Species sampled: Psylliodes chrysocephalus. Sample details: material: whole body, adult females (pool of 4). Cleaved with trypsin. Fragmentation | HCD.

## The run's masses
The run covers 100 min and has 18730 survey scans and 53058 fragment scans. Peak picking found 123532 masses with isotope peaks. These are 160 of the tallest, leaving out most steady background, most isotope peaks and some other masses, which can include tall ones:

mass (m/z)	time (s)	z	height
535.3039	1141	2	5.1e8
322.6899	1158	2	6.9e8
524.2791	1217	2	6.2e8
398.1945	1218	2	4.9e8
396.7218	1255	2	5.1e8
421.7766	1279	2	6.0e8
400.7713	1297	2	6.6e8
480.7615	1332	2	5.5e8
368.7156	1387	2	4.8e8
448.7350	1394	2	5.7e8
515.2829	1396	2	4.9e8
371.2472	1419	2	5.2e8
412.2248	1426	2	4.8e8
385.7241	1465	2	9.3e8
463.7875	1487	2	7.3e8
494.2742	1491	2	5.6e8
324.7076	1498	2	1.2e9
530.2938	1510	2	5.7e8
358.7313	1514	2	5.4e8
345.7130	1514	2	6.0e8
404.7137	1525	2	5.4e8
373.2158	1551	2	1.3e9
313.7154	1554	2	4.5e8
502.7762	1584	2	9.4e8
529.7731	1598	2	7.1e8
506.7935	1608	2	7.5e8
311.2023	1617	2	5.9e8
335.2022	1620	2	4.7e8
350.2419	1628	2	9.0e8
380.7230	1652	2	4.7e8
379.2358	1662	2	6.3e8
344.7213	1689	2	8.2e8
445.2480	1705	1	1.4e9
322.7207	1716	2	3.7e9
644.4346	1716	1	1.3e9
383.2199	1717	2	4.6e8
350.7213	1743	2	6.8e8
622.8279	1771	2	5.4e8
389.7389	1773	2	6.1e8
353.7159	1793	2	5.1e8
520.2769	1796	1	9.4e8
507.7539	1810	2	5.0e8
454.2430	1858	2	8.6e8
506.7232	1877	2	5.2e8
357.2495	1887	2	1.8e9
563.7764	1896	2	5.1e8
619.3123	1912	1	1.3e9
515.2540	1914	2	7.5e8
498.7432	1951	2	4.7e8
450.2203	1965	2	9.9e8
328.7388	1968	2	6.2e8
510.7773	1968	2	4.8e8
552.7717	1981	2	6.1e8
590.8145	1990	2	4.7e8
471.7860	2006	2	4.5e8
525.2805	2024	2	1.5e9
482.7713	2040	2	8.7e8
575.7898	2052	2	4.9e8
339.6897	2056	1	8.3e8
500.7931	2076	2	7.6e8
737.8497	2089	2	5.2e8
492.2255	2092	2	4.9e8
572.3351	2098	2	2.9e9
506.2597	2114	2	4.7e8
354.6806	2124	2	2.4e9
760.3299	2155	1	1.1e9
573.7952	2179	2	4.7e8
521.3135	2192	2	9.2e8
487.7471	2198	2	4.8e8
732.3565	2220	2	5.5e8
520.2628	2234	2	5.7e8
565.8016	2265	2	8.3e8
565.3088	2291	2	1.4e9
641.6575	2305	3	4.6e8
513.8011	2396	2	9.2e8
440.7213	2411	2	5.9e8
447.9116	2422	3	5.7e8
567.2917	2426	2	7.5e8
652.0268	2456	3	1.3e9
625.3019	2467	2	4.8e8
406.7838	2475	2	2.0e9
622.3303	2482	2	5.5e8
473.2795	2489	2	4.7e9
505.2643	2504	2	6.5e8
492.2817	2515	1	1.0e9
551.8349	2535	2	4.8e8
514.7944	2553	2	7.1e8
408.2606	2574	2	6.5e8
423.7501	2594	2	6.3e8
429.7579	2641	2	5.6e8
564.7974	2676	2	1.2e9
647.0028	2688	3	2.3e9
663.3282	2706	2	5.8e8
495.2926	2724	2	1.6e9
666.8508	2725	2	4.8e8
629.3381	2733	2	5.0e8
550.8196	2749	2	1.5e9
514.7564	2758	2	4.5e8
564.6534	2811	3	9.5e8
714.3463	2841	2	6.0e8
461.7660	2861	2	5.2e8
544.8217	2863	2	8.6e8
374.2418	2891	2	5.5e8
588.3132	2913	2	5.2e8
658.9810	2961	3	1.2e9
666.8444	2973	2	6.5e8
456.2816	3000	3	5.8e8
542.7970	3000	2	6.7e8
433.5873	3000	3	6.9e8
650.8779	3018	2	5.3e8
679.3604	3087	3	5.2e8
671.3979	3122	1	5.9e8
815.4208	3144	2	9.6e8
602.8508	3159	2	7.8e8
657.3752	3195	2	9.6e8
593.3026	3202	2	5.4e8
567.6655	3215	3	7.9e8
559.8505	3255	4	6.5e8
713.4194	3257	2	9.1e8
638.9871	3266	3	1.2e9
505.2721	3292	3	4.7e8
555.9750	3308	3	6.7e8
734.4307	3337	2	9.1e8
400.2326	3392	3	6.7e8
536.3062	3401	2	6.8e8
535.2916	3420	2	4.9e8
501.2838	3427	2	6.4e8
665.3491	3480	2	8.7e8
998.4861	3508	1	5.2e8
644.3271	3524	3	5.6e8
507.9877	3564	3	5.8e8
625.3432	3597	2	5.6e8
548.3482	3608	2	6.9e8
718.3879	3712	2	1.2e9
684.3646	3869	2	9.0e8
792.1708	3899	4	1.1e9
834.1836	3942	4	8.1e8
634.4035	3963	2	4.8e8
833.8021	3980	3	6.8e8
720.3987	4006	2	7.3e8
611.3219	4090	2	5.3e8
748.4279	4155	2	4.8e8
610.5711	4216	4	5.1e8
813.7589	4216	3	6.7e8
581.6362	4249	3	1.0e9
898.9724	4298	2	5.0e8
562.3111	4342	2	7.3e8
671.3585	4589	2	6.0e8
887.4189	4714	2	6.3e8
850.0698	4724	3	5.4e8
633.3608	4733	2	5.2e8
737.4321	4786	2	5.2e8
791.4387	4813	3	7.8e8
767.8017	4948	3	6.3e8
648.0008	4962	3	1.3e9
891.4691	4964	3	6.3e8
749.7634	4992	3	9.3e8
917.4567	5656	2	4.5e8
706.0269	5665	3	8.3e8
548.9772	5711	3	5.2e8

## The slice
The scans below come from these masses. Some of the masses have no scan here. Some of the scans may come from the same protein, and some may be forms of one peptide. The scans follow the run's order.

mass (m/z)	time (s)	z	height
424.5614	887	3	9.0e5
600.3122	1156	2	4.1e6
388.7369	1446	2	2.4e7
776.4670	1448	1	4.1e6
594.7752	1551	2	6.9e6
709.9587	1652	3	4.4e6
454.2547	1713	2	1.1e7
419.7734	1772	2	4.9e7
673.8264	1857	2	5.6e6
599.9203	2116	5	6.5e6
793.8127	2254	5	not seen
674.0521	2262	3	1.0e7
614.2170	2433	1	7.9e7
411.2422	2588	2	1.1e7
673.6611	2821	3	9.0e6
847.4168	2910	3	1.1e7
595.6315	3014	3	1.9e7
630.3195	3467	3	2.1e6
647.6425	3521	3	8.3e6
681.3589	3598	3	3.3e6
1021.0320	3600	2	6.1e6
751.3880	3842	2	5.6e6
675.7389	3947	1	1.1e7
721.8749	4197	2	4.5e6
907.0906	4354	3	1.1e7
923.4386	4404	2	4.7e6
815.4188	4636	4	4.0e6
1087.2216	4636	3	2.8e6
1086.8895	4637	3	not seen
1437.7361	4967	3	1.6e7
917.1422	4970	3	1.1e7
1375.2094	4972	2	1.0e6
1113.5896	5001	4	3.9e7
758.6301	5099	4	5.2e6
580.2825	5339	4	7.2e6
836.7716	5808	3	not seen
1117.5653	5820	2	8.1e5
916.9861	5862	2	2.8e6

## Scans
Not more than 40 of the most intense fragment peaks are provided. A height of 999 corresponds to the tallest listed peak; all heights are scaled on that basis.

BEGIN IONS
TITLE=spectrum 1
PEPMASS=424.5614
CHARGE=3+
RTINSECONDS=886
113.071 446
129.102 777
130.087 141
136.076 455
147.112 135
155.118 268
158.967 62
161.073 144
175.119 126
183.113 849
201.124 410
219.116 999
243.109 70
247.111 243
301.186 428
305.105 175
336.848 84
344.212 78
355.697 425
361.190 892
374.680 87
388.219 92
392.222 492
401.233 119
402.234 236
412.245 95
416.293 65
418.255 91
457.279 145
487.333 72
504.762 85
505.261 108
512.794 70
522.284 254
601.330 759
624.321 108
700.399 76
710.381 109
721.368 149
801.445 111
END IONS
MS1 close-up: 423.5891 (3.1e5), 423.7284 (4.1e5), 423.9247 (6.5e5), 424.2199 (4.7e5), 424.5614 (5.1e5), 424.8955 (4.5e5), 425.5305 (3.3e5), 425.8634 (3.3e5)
ID: EVNQNAEALKR
Probability correct: 75%
Protein: V-type proton ATPase subunit a (PSYICH_LOCUS12920, A0A9P0GKD2), if the peptide is right
Matched peaks:
ion	m/z
y1	175.119
a2	201.124
y6^2	344.212
y7-18^2	392.222
y7^2	401.233
y3	416.293
y4	487.333
y9^2	522.284
y7	801.445

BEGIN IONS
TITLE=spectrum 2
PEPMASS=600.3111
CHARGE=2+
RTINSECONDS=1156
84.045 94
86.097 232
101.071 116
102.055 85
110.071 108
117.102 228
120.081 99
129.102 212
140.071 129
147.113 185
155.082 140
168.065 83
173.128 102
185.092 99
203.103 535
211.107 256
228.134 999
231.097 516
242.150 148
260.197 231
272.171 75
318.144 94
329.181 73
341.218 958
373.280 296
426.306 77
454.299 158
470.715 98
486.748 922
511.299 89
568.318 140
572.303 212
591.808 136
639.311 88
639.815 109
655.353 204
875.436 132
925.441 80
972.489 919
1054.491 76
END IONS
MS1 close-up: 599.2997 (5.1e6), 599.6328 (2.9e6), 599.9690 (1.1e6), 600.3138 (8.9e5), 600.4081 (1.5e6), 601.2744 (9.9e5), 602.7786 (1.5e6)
ID: VQPGYSGPAAPR
Probability correct: 99%
Protein: Uncharacterized protein (PSYICH_LOCUS696, A0A9P0CF99)
Matched peaks:
ion	m/z
imm(Q-17)	84.045
imm(Q)	101.071
internal-PG	155.082
b2-17	211.107
b2	228.134
y2	272.171
internal-PGY	318.144
y10^2	486.748
y5	511.299
y6	568.318
y7	655.353
y9	875.436
y10	972.489

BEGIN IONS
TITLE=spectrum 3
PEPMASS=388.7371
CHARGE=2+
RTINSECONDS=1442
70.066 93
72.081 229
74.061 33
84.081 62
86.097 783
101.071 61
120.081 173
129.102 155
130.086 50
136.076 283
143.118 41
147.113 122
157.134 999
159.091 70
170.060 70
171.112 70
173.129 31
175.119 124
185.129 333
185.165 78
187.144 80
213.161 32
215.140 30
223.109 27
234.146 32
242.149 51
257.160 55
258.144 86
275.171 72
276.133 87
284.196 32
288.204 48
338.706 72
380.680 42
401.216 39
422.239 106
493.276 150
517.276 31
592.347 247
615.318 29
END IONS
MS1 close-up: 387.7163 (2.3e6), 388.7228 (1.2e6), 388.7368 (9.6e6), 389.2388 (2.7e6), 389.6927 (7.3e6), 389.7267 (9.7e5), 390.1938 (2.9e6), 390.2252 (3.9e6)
ID: AIVAFQK
Probability correct: 99%
Protein: Stress-induced-phosphoprotein 1 (PSYICH_LOCUS12212, A0A9P0D9B6)
Matched peaks:
ion	m/z
imm(V)	72.081
imm(K-17)	84.081
imm(L/I)	86.097
imm(Q)	101.071
imm(F)	120.081
y1-18	129.102
y1-17	130.086
internal-VA-28	143.118
y1	147.113
a2	157.134
internal-VA	171.112
b2	185.129
internal-IV-28	185.165
internal-IV	213.161
y2-18	257.160
y2-17	258.144
y2	275.171
internal-FQ	276.133
b3	284.196
y3	422.239
y4	493.276
y5	592.347

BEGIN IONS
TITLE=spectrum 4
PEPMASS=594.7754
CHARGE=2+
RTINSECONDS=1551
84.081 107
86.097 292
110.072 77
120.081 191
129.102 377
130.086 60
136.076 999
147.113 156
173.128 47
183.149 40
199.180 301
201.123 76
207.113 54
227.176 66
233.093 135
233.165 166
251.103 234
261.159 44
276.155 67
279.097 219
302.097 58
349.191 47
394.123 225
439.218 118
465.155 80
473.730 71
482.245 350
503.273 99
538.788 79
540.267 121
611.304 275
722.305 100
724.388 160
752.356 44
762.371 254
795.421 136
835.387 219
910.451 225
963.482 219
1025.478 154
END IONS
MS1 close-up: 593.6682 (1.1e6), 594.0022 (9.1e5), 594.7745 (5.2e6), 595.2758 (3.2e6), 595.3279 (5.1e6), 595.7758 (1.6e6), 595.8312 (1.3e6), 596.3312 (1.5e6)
ID: YDDAIATYEK
Probability correct: 99%
Protein: Stress-induced-phosphoprotein 1 (PSYICH_LOCUS12212, A0A9P0D9B6)
Matched peaks:
ion	m/z
imm(K-17)	84.081
imm(L/I)	86.097
y1-18	129.102
y1-17	130.086
imm(Y)	136.076
y1	147.113
a2	251.103
y2	276.155
b2	279.097
internal-DDA	302.097
b3	394.123
y3	439.218
y4	540.267
y5	611.304
y6	724.388
y7	795.421
y8	910.451
y9	1025.478
Likely co-fragmented peptide: LIKLEEDMAK [z=2] - b2 227.176, y3 349.191, y6 722.305, y7 835.387, y8 963.482

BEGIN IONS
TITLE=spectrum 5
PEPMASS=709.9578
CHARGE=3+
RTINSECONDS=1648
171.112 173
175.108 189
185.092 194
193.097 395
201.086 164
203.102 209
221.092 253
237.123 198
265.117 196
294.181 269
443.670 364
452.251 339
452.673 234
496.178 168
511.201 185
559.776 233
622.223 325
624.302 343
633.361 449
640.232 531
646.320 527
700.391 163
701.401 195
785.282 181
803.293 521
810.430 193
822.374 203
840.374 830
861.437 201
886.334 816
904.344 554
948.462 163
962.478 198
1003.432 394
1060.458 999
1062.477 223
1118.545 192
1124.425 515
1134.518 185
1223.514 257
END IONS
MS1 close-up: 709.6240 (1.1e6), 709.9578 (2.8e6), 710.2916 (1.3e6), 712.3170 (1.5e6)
ID: HNEDGSYTYGYESGDGTFK with an M+1 precursor
Probability correct: 99%
Protein: Uncharacterized protein (PSYICH_LOCUS696, A0A9P0CF99)
Matched peaks:
ion	m/z
internal-YG-28	193.097
internal-YG	221.092
internal-YT-28	237.123
internal-YT	265.117
y2	294.181
b8-18^2	443.670
y4	452.251
b8^2	452.673
b4	496.178
b6-18	622.223
y6	624.302
b6	640.232
b7-18	785.282
b7	803.293
y8	840.374
b8-18	886.334
b8	904.344
y9	1003.432
y10	1060.458
b10	1124.425
y11	1223.514

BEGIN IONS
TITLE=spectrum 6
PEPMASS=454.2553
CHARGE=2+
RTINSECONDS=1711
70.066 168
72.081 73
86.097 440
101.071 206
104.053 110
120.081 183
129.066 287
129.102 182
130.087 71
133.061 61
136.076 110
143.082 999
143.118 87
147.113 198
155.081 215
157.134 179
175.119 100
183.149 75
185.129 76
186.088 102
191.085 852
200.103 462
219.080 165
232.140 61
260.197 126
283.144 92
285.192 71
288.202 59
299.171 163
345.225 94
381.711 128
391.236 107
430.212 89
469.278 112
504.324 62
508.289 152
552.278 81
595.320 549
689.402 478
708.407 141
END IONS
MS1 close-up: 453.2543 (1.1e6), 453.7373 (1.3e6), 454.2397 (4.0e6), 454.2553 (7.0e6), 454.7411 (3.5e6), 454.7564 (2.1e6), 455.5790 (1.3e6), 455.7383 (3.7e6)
ID: GAALSYLGR
Probability correct: 99%
Protein: Stress-induced-phosphoprotein 1 (PSYICH_LOCUS12212, A0A9P0D9B6)
Matched peaks:
ion	m/z
imm(L/I)	86.097
a2	101.071
b2	129.066
imm(Y)	136.076
y1	175.119
b3	200.103
y2	232.140
y3	345.225
y7-17^2	381.711
y4	508.289
y5	595.320
y6	708.407

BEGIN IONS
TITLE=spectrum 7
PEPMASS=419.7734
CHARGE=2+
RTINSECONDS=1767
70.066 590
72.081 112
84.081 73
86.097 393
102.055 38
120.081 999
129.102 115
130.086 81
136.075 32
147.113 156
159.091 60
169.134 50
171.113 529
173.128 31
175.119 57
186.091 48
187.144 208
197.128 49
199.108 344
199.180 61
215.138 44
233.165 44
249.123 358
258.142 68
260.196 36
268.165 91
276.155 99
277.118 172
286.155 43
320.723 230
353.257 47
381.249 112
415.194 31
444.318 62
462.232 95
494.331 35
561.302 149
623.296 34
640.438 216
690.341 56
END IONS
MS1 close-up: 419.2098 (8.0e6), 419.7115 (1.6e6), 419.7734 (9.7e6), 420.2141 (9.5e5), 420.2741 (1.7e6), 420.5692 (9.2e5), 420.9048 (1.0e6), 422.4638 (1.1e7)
ID: PTPVAILK
Probability correct: 90%
Protein: Uncharacterized protein (PSYICH_LOCUS696, A0A9P0CF99)
Matched peaks:
ion	m/z
imm(P)	70.066
imm(V)	72.081
imm(K-17)	84.081
imm(L/I)	86.097
y1-18	129.102
y1-17	130.086
y1	147.113
internal-PV-28	169.134
a2	171.113
internal-PV	197.128
b2	199.108
y2	260.196
a3	268.165
y6^2	320.723
internal-PVAI	381.249
y4	444.318
internal-PVAIL	494.331
y6	640.438

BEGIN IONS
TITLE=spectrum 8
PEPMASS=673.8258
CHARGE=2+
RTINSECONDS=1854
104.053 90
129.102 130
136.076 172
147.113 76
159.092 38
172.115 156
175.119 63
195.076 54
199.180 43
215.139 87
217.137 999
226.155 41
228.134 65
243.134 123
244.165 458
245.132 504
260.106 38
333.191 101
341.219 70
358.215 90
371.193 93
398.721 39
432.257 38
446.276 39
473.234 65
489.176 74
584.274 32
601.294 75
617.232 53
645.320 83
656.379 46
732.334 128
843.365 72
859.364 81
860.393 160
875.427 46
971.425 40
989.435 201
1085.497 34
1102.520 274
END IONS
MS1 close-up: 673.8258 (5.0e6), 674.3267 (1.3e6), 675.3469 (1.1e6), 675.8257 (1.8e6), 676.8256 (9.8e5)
ID: MILEQMQNDPK
Probability correct: 99%
Protein: Stress-induced-phosphoprotein 1 (PSYICH_LOCUS12212, A0A9P0D9B6)
Matched peaks:
ion	m/z
imm(M)	104.053
y1-18	129.102
y1	147.113
internal-LE-28	215.139
a2	217.137
y2-18	226.155
internal-LE	243.134
y2	244.165
b2	245.132
internal-QM	260.106
b3	358.215
internal-LEQ	371.193
y4	473.234
internal-MQND	489.176
y5	601.294
y6	732.334
y7-17	843.365
y7	860.393
b8-17	971.425
y8	989.435
y9	1102.520

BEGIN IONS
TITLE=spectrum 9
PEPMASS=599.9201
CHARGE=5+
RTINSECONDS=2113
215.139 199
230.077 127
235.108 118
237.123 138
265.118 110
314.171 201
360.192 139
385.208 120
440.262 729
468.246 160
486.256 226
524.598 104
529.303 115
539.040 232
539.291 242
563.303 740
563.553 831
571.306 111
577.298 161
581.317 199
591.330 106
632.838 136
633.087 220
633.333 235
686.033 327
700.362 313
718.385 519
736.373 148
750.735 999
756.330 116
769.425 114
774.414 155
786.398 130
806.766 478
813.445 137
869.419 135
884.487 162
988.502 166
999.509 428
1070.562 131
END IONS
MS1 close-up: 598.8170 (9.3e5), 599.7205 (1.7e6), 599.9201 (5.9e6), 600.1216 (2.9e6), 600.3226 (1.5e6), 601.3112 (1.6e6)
ID: ITYAQPAPPPQRPAHLDFDVPSRPAPR with an M+1 precursor
Probability correct: 90%
Protein: Uncharacterized protein (PSYICH_LOCUS696, A0A9P0CF99)
Matched peaks:
ion	m/z
b2	215.139
b3-18	360.192
y4	440.262
y10^2	571.306
b5	577.298
y18^3	686.033
y19^3	718.385
y20^3	750.735
y21^3	774.414
y22^3	806.766

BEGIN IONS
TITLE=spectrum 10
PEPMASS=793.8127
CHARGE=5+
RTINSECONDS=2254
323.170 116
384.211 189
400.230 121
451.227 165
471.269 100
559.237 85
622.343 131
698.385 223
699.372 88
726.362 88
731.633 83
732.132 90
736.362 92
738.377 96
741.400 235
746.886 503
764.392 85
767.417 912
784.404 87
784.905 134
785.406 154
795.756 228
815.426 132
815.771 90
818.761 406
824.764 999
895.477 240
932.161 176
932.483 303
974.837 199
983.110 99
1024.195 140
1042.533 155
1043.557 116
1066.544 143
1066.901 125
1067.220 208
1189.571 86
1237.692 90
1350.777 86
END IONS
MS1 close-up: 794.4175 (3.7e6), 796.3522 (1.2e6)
ID: RPQAVRPRPQPQPQIDLDEYSPPQQFQPAQAPQR with an M+1 precursor
Probability correct: 85%
Protein: Uncharacterized protein (PSYICH_LOCUS696, A0A9P0CF99)
Matched peaks:
ion	m/z
internal-PQP	323.170
y7^2	384.211
y3	400.230
internal-PQPQ	451.227
y4	471.269
b16^3	622.343
b18^3	698.385
internal-PPQQFQ	726.362
y13-17^2	738.377
b19^3	741.400
y13^2	746.886
y7	767.417
b20^3	795.756
b21^3	824.764
y8	895.477
b24^3	932.161
b25^3	974.837
y9	1042.533
b27^3	1066.544

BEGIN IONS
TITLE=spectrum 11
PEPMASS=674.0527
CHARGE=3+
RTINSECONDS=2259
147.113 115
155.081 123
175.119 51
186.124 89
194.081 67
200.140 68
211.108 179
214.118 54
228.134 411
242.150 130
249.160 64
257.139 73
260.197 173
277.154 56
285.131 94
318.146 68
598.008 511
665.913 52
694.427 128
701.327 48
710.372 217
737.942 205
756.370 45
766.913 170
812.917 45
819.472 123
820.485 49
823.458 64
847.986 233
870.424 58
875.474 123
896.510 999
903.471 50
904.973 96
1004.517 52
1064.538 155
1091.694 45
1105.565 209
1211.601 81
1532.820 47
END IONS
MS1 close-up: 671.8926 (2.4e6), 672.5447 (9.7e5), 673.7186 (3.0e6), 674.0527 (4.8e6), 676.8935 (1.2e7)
ID: VQPGYSGPAAPRPTPVAILK with an M+1 precursor
Probability correct: 90%
Protein: Uncharacterized protein (PSYICH_LOCUS696, A0A9P0CF99)
Matched peaks:
ion	m/z
y1	147.113
internal-PG	155.081
a2	200.140
b2-17	211.108
b2	228.134
y2	260.197
internal-PGY	318.146
y18^3	598.008
y13^2	665.913
y14^2	694.427
y15^2	737.942
y16^2	819.472
y17^2	847.986
y18^2	896.510
y10	1091.694

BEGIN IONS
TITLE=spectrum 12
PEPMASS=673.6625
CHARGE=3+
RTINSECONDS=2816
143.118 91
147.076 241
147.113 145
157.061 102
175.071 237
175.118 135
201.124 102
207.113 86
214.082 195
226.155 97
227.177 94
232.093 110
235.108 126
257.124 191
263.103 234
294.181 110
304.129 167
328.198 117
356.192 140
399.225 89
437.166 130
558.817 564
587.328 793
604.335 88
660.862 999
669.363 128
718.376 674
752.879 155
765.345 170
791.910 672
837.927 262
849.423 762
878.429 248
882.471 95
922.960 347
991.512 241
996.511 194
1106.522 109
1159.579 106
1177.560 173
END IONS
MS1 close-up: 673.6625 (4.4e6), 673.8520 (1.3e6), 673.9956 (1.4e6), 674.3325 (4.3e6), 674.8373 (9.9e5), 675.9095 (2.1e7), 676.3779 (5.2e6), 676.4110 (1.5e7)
ID: SSFDFDFGPPSRPAPAPAR
Probability correct: 90%
Protein: Uncharacterized protein (PSYICH_LOCUS696, A0A9P0CF99)
Matched peaks:
ion	m/z
a2	147.076
b2-18	157.061
b2	175.071
y1	175.118
internal-SF-28	207.113
internal-SF	235.108
internal-FD	263.103
b3-18	304.129
b4	437.166
y11^2	558.817
y12^2	587.328
y13^2	660.862
y14^2	718.376
y15^2	791.910
y16^2	849.423
y17^2	922.960

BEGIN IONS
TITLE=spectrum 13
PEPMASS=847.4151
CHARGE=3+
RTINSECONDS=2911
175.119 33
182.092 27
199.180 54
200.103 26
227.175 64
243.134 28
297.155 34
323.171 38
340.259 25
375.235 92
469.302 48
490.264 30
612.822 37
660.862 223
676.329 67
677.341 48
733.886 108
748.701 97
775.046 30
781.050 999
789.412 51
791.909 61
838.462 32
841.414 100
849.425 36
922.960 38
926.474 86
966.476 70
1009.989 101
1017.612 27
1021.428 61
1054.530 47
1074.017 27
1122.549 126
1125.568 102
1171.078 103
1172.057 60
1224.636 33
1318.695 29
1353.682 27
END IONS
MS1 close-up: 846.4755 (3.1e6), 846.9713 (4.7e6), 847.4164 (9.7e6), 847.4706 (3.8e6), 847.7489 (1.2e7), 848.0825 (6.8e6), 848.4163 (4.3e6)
Compared with scan 12, this peptide measures about 521.26 Da heavier. Recurring here: that scan's y1, y13^2, y15^2, y16^2 and y17^2.
ID: QAPPQSSFDFDFGPPSRPAPAPAR
Probability correct: 90%
Protein: Uncharacterized protein (PSYICH_LOCUS696, A0A9P0CF99)
Matched peaks:
ion	m/z
y1	175.119
b2-18	182.092
b2	200.103
b3	297.155
internal-PPQ	323.171
y13^2	660.862
y21^3	748.701
y22^3	781.050
y15^2	791.909
precursor-18^3	841.414
y16^2	849.425
y17^2	922.960
y18^2	966.476
y19^2	1009.989
y20^2	1074.017
y21^2	1122.549
y22^2	1171.078
Likely co-fragmented peptide: LILEVAQHLGENTVR [z=2] - b2 227.175, b3 340.259, y3 375.235, b4 469.302, b9 1017.612

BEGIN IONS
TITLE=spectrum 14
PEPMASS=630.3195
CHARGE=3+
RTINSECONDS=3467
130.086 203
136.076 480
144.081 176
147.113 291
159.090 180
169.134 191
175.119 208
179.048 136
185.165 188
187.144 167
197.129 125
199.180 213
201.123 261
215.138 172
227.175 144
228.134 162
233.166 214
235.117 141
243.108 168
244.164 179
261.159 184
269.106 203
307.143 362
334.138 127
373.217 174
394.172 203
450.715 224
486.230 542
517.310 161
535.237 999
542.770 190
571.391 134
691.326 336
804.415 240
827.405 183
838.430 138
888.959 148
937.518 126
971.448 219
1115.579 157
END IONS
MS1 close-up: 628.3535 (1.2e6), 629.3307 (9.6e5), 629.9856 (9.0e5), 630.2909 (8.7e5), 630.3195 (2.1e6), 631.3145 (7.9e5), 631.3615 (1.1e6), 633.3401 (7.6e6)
ID: MHFFHSLALLGVPMC[Carbamidomethyl]K with an M+1 precursor
Probability correct: 99%
Protein: Transmembrane protein 256 homolog (PSYICH_LOCUS3408, A0A9P0CHF2)
Matched peaks:
ion	m/z
y1-17	130.086
y1	147.113
internal-VP-28	169.134
internal-VP	197.129
internal-LL-28	199.180
internal-SL	201.123
internal-LL	227.175
b2	269.106
y2	307.143
b6^2	394.172
b7^2	450.715
b8^2	486.230
y4	535.237
b9^2	542.770
y6	691.326
y7	804.415
b8	971.448

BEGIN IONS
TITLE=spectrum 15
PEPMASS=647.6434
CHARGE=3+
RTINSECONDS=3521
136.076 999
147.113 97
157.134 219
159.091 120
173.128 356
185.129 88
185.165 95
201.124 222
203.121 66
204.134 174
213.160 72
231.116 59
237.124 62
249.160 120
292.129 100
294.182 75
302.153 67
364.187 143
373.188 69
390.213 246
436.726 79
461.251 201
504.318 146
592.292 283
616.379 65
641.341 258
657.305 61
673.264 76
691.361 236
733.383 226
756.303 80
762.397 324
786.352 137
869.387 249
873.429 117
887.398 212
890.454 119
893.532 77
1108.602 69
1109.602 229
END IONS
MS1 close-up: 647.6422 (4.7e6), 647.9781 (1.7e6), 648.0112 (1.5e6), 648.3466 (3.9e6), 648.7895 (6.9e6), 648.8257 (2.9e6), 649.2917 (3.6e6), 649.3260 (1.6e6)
ID: none found

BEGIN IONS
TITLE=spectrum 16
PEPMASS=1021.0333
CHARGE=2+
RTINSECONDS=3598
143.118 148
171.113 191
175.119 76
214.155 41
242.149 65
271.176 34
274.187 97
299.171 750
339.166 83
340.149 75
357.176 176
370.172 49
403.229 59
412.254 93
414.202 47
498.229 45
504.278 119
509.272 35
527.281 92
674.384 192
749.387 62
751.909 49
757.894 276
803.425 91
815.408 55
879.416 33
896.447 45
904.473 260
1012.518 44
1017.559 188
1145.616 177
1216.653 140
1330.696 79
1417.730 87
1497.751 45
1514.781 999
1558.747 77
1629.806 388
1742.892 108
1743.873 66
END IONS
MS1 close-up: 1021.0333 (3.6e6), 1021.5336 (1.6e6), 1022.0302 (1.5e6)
ID: GLQIDPSNAQLTEGLTEVR
Probability correct: 99%
Protein: Stress-induced-phosphoprotein 1 (PSYICH_LOCUS12212, A0A9P0D9B6)
Matched peaks:
ion	m/z
a2	143.118
b2	171.113
y1	175.119
internal-LQ-28	214.155
internal-LQ	242.149
a3	271.176
y2	274.187
b3	299.171
internal-QID	357.176
internal-PSNA	370.172
y3	403.229
b4	412.254
internal-PSNAQ	498.229
y4	504.278
b5	527.281
y6	674.384
y14-17^2	749.387
y14^2	757.894
y7	803.425
y15^2	815.408
b9-17	879.416
b9	896.447
y8	904.473
precursor-17^2	1012.518
y9	1017.559
y10	1145.616
y11	1216.653
y12	1330.696
y13	1417.730
y14-17	1497.751
y14	1514.781
y15	1629.806
y16	1742.892

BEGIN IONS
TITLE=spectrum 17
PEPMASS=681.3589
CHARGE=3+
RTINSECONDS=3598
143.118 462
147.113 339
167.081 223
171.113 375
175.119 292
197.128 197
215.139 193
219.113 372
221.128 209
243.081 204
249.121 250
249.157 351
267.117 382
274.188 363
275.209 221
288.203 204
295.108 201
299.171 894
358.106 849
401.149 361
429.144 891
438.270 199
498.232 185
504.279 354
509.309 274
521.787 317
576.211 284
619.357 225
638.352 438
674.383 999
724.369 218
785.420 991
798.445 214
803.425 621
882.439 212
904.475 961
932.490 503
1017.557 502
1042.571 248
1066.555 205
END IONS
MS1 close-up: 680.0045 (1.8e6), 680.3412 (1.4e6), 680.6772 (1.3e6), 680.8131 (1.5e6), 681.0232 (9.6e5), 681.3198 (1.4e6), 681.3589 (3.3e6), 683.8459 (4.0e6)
ID: GLQIDPSNAQLTEGLTEVR with an M+1 precursor
Probability correct: 98%
Protein: Stress-induced-phosphoprotein 1 (PSYICH_LOCUS12212, A0A9P0D9B6)
Matched peaks:
ion	m/z
a2	143.118
b2	171.113
y1	175.119
internal-LT-18	197.128
internal-LT	215.139
y2	274.188
b3	299.171
internal-PSNAQ	498.232
y4	504.279
y6	674.383
y7-18	785.420
y7	803.425
y8	904.475
y9	1017.557

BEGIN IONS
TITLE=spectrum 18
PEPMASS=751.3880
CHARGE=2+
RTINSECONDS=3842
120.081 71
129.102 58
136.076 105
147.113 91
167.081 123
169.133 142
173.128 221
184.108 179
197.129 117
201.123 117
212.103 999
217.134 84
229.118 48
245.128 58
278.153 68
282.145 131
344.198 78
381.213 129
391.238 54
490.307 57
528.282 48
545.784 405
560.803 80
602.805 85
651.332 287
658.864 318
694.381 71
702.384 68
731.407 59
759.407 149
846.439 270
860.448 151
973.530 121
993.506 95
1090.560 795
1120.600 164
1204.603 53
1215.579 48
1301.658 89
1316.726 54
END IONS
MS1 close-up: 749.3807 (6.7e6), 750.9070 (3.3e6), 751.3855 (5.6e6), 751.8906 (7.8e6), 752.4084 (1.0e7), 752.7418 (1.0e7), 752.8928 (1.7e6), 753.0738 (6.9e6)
ID: SIPNPFSGPDVLMK
Probability correct: 99%
Protein: Stress-induced-phosphoprotein 1 (PSYICH_LOCUS12212, A0A9P0D9B6)
Matched peaks:
ion	m/z
imm(F)	120.081
y1-18	129.102
y1	147.113
a2	173.128
internal-PN-28	184.108
b2	201.123
internal-PN	212.103
internal-PF-28	217.134
internal-PF	245.128
y2	278.153
internal-VLM	344.198
y3	391.238
y4	490.307
y10^2	545.784
y11^2	602.805
y12^2	651.332
y6	702.384
y7	759.407
y8	846.439
y9	993.506
y10	1090.560
y11	1204.603
y12	1301.658

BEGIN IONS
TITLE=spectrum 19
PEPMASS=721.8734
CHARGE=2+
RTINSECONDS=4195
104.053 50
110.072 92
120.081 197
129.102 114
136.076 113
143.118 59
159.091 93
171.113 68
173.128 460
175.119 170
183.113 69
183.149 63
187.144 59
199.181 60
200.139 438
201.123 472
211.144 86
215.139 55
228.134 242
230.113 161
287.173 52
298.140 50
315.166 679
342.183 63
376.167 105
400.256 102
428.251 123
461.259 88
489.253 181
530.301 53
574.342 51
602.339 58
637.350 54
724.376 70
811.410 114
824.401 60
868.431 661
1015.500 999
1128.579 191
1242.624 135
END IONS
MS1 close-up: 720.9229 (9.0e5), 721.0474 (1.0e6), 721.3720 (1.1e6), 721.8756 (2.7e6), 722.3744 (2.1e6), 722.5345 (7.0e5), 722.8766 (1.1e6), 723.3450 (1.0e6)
ID: SLNIFGSSWYIR
Probability correct: 99%
Protein: V-type proton ATPase subunit a (PSYICH_LOCUS12920, A0A9P0GKD2)
Matched peaks:
ion	m/z
imm(F)	120.081
imm(Y)	136.076
imm(W)	159.091
a2	173.128
y1	175.119
b2-18	183.113
internal-LN-28	200.139
b2	201.123
internal-LN	228.134
a3	287.173
b3-17	298.140
b3	315.166
a4	400.256
b4	428.251
y4	637.350
y5	724.376
y6	811.410
y7	868.431
y8	1015.500
y9	1128.579
y10	1242.624

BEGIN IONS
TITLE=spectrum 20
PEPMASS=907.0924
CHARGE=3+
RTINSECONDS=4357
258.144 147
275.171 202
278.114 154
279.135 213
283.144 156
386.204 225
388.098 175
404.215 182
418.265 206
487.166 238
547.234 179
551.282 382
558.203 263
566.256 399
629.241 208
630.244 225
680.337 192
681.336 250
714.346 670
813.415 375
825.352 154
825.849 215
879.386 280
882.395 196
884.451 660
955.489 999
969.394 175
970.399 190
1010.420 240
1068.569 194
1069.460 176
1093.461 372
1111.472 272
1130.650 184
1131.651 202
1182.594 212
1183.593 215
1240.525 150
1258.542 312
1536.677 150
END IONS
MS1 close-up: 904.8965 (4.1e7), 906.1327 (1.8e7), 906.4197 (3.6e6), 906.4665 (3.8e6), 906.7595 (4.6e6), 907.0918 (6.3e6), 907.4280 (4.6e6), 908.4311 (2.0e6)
ID: AIEHDPTDMTFYNNLAAVYFEQK with an M+2 precursor
Probability correct: 90%
Also possible: AIEHDPTDMTFYNN[Deamidated]LAAVYFEQK with an M+1 precursor (prob. 10%)
Either deamidation, or the instrument picked a heavier isotope.
Protein: Stress-induced-phosphoprotein 1 (PSYICH_LOCUS12212, A0A9P0D9B6)
Matched peaks under the best match:
ion	m/z
y2-17	258.144
y2	275.171
internal-YN	278.114
y3-18	386.204
y3	404.215
b10-18^2	547.234
y4	551.282
b5	566.256
y5	714.346
y6	813.415
b14^2	825.352
b14^2 13C	825.849
b8	879.386
y7	884.451
y8	955.489
b9	1010.420
y9	1068.569
b10-18	1093.461
b10	1111.472
b11-18	1240.525
b11	1258.542

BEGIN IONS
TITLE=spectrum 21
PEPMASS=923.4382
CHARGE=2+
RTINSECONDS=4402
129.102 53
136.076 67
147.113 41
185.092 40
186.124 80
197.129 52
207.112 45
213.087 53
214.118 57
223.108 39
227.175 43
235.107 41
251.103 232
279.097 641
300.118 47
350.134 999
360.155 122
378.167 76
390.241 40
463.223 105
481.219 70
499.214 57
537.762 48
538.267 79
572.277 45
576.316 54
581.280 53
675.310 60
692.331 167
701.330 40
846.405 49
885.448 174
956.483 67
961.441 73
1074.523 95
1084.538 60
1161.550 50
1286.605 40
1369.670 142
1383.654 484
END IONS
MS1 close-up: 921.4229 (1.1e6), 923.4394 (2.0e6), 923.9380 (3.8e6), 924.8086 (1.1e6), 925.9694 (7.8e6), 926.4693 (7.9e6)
ID: DYALPSDGAAPLHDISFG
Probability correct: 99%
Protein: Uncharacterized protein (PSYICH_LOCUS696, A0A9P0CF99)
Matched peaks:
ion	m/z
imm(Y)	136.076
internal-PS	185.092
internal-YA-28	207.112
y2	223.108
internal-YA	235.107
a2	251.103
b2	279.097
internal-PSD	300.118
b3	350.134
b4	463.223
internal-PSDGAA	499.214
internal-PLHDI	576.316
y6	675.310
y14^2	692.331
y8	885.448
y9	956.483
y11	1084.538
y13	1286.605
y14	1383.654

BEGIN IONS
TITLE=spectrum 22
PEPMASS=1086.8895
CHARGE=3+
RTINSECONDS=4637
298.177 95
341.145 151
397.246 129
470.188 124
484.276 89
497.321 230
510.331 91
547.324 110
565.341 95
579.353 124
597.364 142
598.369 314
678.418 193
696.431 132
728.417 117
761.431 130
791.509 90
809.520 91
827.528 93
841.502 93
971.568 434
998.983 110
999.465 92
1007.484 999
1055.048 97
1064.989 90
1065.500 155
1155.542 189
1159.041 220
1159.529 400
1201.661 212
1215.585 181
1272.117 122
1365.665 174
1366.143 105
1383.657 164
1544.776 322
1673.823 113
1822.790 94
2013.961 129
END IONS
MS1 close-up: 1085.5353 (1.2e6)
ID: VLTTLSVLIGMDPGADEPMDTEPIYTPRPK with an M+2 precursor
Probability correct: 90%
Protein: Stress-induced-phosphoprotein 1 (PSYICH_LOCUS12212, A0A9P0D9B6)
Matched peaks:
ion	m/z
internal-DPGA	341.145
b4-18	397.246
internal-PGADE	470.188
y4	497.321
b5-18	510.331
b6-18	597.364
y5	598.369
b7-18	696.431
y6	761.431
b8-18	809.520
b8	827.528
y8	971.568
y18^2	1007.484
y19^2	1064.989
y19^2 13C	1065.500
y21^2	1159.041
y10	1201.661
y22^2	1215.585
y23^2	1272.117
y13	1544.776
y14	1673.823
y18	2013.961

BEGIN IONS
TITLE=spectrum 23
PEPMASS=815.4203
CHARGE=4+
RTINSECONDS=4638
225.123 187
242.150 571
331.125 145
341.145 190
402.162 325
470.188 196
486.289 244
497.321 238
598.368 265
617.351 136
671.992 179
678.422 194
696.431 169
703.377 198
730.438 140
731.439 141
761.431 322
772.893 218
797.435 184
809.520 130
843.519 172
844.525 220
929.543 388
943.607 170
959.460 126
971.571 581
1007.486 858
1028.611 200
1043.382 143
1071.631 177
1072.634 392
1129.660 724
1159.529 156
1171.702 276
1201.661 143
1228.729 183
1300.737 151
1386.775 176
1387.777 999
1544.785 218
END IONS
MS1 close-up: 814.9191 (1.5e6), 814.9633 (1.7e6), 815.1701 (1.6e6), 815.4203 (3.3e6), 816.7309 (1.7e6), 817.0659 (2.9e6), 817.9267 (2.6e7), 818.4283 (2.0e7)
ID: VLTTLSVLIGMDPGADEPMDTEPIYTPRPK with an M+2 precursor
Probability correct: 60%
Protein: Stress-induced-phosphoprotein 1 (PSYICH_LOCUS12212, A0A9P0D9B6), if the peptide is right
Matched peaks:
ion	m/z
internal-DPGA	341.145
internal-PGADE	470.188
y8^2	486.289
y4	497.321
y5	598.368
y18^3	671.992
b7-18	696.431
y6	761.431
y13^2	772.893
b8-18	809.520
y8	971.571
y18^2	1007.486
y10	1201.661
y13	1544.785

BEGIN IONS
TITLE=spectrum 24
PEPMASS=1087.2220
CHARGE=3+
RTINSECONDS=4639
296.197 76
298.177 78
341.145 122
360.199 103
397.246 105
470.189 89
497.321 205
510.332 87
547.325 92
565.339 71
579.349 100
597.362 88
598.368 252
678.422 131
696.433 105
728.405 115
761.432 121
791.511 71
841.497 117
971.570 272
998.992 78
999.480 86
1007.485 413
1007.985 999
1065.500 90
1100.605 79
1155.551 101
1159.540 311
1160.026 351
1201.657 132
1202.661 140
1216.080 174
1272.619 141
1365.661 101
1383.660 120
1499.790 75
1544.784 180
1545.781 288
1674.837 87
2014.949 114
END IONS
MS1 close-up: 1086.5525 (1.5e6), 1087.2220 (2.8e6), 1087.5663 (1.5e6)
ID: VLTTLSVLIGMDPGADEPMDTEPIYTPRPK with an M+3 precursor
Probability correct: 90%
Protein: Stress-induced-phosphoprotein 1 (PSYICH_LOCUS12212, A0A9P0D9B6)
Matched peaks:
ion	m/z
b3-18	296.197
internal-DPGA	341.145
b4-18	397.246
internal-PGADE	470.189
y4	497.321
b5-18	510.332
b6-18	597.362
y5	598.368
b7-18	696.433
internal-PIYTPR	728.405
y6	761.432
y8	971.570
y18^2	1007.485
y18^2 13C	1007.985
y9	1100.605
y10	1201.657
y10 13C	1202.661
y13	1544.784
y13 13C	1545.781

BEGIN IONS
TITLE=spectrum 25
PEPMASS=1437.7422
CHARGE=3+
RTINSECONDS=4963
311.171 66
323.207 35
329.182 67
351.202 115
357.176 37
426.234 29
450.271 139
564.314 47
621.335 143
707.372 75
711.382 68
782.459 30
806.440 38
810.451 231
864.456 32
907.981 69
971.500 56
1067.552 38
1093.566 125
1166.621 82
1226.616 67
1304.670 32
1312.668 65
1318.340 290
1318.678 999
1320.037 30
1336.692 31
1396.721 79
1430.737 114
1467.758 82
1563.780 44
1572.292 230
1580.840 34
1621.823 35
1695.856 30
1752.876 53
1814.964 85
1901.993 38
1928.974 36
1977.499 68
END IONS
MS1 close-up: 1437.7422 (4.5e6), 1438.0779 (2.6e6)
ID: unknown

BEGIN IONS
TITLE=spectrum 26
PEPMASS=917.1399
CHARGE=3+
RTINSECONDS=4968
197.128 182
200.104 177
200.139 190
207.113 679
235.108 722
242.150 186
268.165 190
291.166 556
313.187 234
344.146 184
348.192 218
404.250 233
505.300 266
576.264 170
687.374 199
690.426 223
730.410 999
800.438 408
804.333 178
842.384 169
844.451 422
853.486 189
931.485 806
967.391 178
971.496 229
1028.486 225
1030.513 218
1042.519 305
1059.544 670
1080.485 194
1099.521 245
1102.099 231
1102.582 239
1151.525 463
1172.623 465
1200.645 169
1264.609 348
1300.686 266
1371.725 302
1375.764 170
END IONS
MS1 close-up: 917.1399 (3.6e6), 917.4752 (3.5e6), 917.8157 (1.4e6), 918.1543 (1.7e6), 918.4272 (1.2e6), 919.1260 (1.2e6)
ID: AYLDDPEYLALLAQLQSNPQTLGSK with an M+1 precursor
Probability correct: 99%
Protein: Stress-induced-phosphoprotein 1 (PSYICH_LOCUS12212, A0A9P0D9B6)
Matched peaks:
ion	m/z
internal-AQ	200.104
a2	207.113
b2	235.108
internal-QL	242.150
y3	291.166
internal-LAQ	313.187
internal-LDD	344.146
b3	348.192
y4	404.250
y5	505.300
internal-PEYLAL	687.374
y7	730.410
b7	804.333
y8	844.451
y9	931.485
y10-17	1042.519
y10	1059.544
b9	1080.485
b10	1151.525
y11	1172.623
b11	1264.609
y12	1300.686
y13	1371.725

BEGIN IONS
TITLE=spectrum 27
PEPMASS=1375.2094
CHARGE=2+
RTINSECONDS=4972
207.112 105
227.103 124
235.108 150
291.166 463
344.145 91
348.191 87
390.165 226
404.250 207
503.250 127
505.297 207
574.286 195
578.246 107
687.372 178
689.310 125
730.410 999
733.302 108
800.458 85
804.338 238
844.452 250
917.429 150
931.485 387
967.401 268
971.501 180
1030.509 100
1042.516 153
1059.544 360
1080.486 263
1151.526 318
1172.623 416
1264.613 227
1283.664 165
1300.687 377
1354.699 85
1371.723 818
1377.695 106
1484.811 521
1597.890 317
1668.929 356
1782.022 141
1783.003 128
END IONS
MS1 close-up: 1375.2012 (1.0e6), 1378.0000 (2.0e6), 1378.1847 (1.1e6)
ID: AYLDDPEYLALLAQLQSNPQTLGSK with an M+1 precursor
Probability correct: 99%
Protein: Stress-induced-phosphoprotein 1 (PSYICH_LOCUS12212, A0A9P0D9B6)
Matched peaks:
ion	m/z
a2	207.112
internal-PE	227.103
b2	235.108
y3	291.166
internal-LDD	344.145
b3	348.191
internal-PEY	390.165
y4	404.250
internal-PEYL	503.250
y5	505.297
internal-PEYLA	574.286
b5	578.246
internal-PEYLAL	687.372
y7	730.410
b7	804.338
y8	844.452
y9	931.485
b8	967.401
y10-17	1042.516
y10	1059.544
b9	1080.486
b10	1151.526
y11	1172.623
b11	1264.613
y12-17	1283.664
y12	1300.687
y13-17	1354.699
y13	1371.723
b12	1377.695
y14	1484.811
y15	1597.890
y16	1668.929
y17	1782.022

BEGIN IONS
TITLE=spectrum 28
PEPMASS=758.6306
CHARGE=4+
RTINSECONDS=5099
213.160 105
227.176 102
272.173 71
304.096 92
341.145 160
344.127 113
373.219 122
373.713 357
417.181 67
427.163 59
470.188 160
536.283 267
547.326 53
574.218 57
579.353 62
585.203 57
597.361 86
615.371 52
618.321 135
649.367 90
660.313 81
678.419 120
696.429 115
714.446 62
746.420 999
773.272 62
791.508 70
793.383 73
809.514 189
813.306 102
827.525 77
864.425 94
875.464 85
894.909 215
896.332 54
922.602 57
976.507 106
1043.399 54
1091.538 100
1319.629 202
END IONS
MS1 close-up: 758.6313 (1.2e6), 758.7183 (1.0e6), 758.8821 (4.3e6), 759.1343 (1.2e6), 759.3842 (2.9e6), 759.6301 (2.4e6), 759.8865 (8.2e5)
ID: VLTTLSVLIGMDPGADEPMDTEPIYTPR
Probability correct: 99%
Protein: Stress-induced-phosphoprotein 1 (PSYICH_LOCUS12212, A0A9P0D9B6)
Matched peaks:
ion	m/z
b2	213.160
internal-LI	227.176
y2	272.173
internal-GMD	304.096
internal-DPGA	341.145
internal-MDP	344.127
y3	373.219
y6^2	373.713
internal-IGMD	417.181
internal-PGADE	470.188
y4	536.283
internal-PMDTE	574.218
b6-18	597.361
b6	615.371
y5	649.367
y11^2	660.313
b7-18	696.429
b7	714.446
y6	746.420
b8-18	809.514
b8	827.525
y7	875.464
y16^2	894.909
b9-18	922.602
y8	976.507
y9	1091.538
y11	1319.629

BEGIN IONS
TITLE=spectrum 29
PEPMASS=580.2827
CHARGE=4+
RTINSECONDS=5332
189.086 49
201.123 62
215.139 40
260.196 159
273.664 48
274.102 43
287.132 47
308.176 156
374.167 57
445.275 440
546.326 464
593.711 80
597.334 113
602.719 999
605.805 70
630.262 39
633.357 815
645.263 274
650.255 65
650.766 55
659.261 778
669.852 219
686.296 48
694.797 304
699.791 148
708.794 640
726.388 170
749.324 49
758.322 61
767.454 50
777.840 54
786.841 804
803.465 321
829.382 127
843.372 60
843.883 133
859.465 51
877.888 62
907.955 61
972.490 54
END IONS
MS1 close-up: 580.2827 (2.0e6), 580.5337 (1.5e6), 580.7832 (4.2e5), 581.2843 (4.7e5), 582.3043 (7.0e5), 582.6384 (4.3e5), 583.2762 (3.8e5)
ID: not identified

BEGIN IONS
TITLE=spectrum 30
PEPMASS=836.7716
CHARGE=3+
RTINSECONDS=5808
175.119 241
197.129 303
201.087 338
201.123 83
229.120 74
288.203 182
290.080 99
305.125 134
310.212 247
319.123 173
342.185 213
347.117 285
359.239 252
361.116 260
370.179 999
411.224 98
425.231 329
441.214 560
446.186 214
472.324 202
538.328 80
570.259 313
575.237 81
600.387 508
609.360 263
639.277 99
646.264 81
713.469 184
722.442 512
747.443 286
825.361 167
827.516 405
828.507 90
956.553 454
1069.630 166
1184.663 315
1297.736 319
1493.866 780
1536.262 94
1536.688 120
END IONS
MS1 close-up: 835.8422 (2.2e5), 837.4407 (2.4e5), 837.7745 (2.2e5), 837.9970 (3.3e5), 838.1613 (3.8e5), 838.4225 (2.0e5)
ID: C[Pyro-carbamidomethyl]LIAEC[Carbamidomethyl]WVPVLDLENIQLALR
Probability correct: 70%
Protein: V-type proton ATPase subunit a (PSYICH_LOCUS12920, A0A9P0GKD2), if the peptide is right
Matched peaks:
ion	m/z
y1	175.119
internal-VP	197.129
internal-AE	201.087
internal-LD-28	201.123
internal-LD	229.120
y2	288.203
internal-EC[Carbamidomethyl]	290.080
internal-PVL	310.212
internal-C[Carbamidomethyl]W-28	319.123
a3	342.185
internal-C[Carbamidomethyl]W	347.117
y3	359.239
internal-AEC[Carbamidomethyl]	361.116
b3	370.179
b4	441.214
internal-C[Carbamidomethyl]WV	446.186
y4	472.324
b5	570.259
y5	600.387
y6	713.469
y13^2	747.443
y7	827.516
y8	956.553
y9	1069.630
y10	1184.663
y11	1297.736
y13	1493.866

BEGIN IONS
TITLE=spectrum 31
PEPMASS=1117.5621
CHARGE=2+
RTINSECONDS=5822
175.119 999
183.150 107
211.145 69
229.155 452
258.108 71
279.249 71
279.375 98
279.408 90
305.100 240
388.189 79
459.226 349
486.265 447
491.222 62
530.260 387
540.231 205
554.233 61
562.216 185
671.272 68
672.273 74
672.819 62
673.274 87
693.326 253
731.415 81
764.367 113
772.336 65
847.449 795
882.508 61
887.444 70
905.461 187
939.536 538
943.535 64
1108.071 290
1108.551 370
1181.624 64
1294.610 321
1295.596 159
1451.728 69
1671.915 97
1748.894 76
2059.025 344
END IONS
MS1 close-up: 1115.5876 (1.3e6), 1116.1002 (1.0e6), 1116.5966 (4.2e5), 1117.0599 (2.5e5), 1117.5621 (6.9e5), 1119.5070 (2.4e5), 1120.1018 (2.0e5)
ID: unidentified

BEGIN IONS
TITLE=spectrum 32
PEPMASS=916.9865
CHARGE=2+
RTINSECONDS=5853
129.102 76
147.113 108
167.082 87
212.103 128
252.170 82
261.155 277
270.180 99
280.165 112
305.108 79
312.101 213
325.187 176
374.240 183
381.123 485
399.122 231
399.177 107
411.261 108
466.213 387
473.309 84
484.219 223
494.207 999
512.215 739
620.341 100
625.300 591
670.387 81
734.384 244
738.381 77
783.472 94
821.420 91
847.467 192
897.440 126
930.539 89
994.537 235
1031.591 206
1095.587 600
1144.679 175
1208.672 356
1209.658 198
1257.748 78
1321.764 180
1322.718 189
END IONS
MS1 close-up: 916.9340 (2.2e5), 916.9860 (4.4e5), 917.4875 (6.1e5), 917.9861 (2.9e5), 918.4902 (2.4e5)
ID: C[Pyro-carbamidomethyl]APSILITFINM[Oxidation]VLNK
Probability correct: 70%
Protein: V-type proton ATPase subunit a (PSYICH_LOCUS12920, A0A9P0GKD2), if the peptide is right
Matched peaks:
ion	m/z
y1-18	129.102
y1	147.113
y2	261.155
b3	312.101
y3	374.240
b4-18	381.123
internal-PSIL	411.261
y4	473.309
a5	484.219
b5-18	494.207
b5	512.215
y5	620.341
b6	625.300
y6-64	670.387
y6	734.384
b7	738.381
y7-64	783.472
b8-18	821.420
y7	847.467
y8-64	930.539
y8	994.537
y9-64	1031.591
y9	1095.587
y10	1208.672
y11-64	1257.748
y11	1321.764

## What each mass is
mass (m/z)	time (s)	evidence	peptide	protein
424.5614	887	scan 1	EVNQNAEALKR (uncertain)	V-type proton ATPase subunit a (A0A9P0GKD2), if the peptide is right
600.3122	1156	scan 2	VQPGYSGPAAPR	Uncharacterized protein (A0A9P0CF99)
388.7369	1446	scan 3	AIVAFQK	Stress-induced-phosphoprotein 1 (A0A9P0D9B6)
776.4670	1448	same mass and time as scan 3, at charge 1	AIVAFQK	Stress-induced-phosphoprotein 1 (A0A9P0D9B6)
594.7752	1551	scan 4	YDDAIATYEK	Stress-induced-phosphoprotein 1 (A0A9P0D9B6)
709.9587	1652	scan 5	HNEDGSYTYGYESGDGTFK with an M+1 precursor	Uncharacterized protein (A0A9P0CF99)
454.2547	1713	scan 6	GAALSYLGR	Stress-induced-phosphoprotein 1 (A0A9P0D9B6)
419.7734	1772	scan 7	PTPVAILK	Uncharacterized protein (A0A9P0CF99)
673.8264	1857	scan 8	MILEQMQNDPK	Stress-induced-phosphoprotein 1 (A0A9P0D9B6)
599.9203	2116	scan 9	ITYAQPAPPPQRPAHLDFDVPSRPAPR with an M+1 precursor	Uncharacterized protein (A0A9P0CF99)
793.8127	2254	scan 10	RPQAVRPRPQPQPQIDLDEYSPPQQFQPAQAPQR with an M+1 precursor	Uncharacterized protein (A0A9P0CF99)
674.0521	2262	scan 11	VQPGYSGPAAPRPTPVAILK with an M+1 precursor	Uncharacterized protein (A0A9P0CF99)
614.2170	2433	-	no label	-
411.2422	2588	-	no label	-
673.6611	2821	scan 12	SSFDFDFGPPSRPAPAPAR	Uncharacterized protein (A0A9P0CF99)
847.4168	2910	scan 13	QAPPQSSFDFDFGPPSRPAPAPAR	Uncharacterized protein (A0A9P0CF99)
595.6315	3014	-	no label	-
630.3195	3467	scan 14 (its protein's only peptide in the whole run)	MHFFHSLALLGVPMC[Carbamidomethyl]K with an M+1 precursor	Transmembrane protein 256 homolog (A0A9P0CHF2) (rests on one peptide)
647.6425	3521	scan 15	no label	-
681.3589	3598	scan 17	GLQIDPSNAQLTEGLTEVR with an M+1 precursor	Stress-induced-phosphoprotein 1 (A0A9P0D9B6)
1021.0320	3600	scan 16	GLQIDPSNAQLTEGLTEVR	Stress-induced-phosphoprotein 1 (A0A9P0D9B6)
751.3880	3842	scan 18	SIPNPFSGPDVLMK	Stress-induced-phosphoprotein 1 (A0A9P0D9B6)
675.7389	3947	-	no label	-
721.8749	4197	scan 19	SLNIFGSSWYIR	V-type proton ATPase subunit a (A0A9P0GKD2)
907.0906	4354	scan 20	AIEHDPTDMTFYNNLAAVYFEQK with an M+2 precursor	Stress-induced-phosphoprotein 1 (A0A9P0D9B6)
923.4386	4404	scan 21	DYALPSDGAAPLHDISFG	Uncharacterized protein (A0A9P0CF99)
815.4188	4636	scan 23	VLTTLSVLIGMDPGADEPMDTEPIYTPRPK with an M+2 precursor (uncertain)	Stress-induced-phosphoprotein 1 (A0A9P0D9B6), if the peptide is right
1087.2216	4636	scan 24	VLTTLSVLIGMDPGADEPMDTEPIYTPRPK with an M+3 precursor	Stress-induced-phosphoprotein 1 (A0A9P0D9B6)
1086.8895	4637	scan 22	VLTTLSVLIGMDPGADEPMDTEPIYTPRPK with an M+2 precursor	Stress-induced-phosphoprotein 1 (A0A9P0D9B6)
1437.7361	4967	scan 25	no label	-
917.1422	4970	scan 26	AYLDDPEYLALLAQLQSNPQTLGSK with an M+1 precursor	Stress-induced-phosphoprotein 1 (A0A9P0D9B6)
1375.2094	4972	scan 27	AYLDDPEYLALLAQLQSNPQTLGSK with an M+1 precursor	Stress-induced-phosphoprotein 1 (A0A9P0D9B6)
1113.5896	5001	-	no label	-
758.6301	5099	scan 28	VLTTLSVLIGMDPGADEPMDTEPIYTPR	Stress-induced-phosphoprotein 1 (A0A9P0D9B6)
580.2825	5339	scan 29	no label	-
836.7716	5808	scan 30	C[Pyro-carbamidomethyl]LIAEC[Carbamidomethyl]WVPVLDLENIQLALR (uncertain)	V-type proton ATPase subunit a (A0A9P0GKD2), if the peptide is right
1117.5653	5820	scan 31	no label	-
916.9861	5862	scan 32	C[Pyro-carbamidomethyl]APSILITFINM[Oxidation]VLNK (uncertain)	V-type proton ATPase subunit a (A0A9P0GKD2), if the peptide is right

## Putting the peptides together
- Scans 2, 5, 7, 9, 10, 11, 12, 13 and 21: 9 peptides of Uncharacterized protein (PSYICH_LOCUS696, A0A9P0CF99). These scans cover residues 40-59, 64-82, 159-216, 252-278 and 313-330 of its 332 residues.
- Scans 3, 4, 6, 8, 16, 17, 18, 20, 22, 24, 26, 27 and 28: 10 peptides of Stress-induced-phosphoprotein 1 (PSYICH_LOCUS12212, A0A9P0D9B6). These scans cover residues 79-116, 125-138, 147-171, 177-206, 255-277, 451-457 and 511-521 of its 548 residues. Scan 23 may belong here too.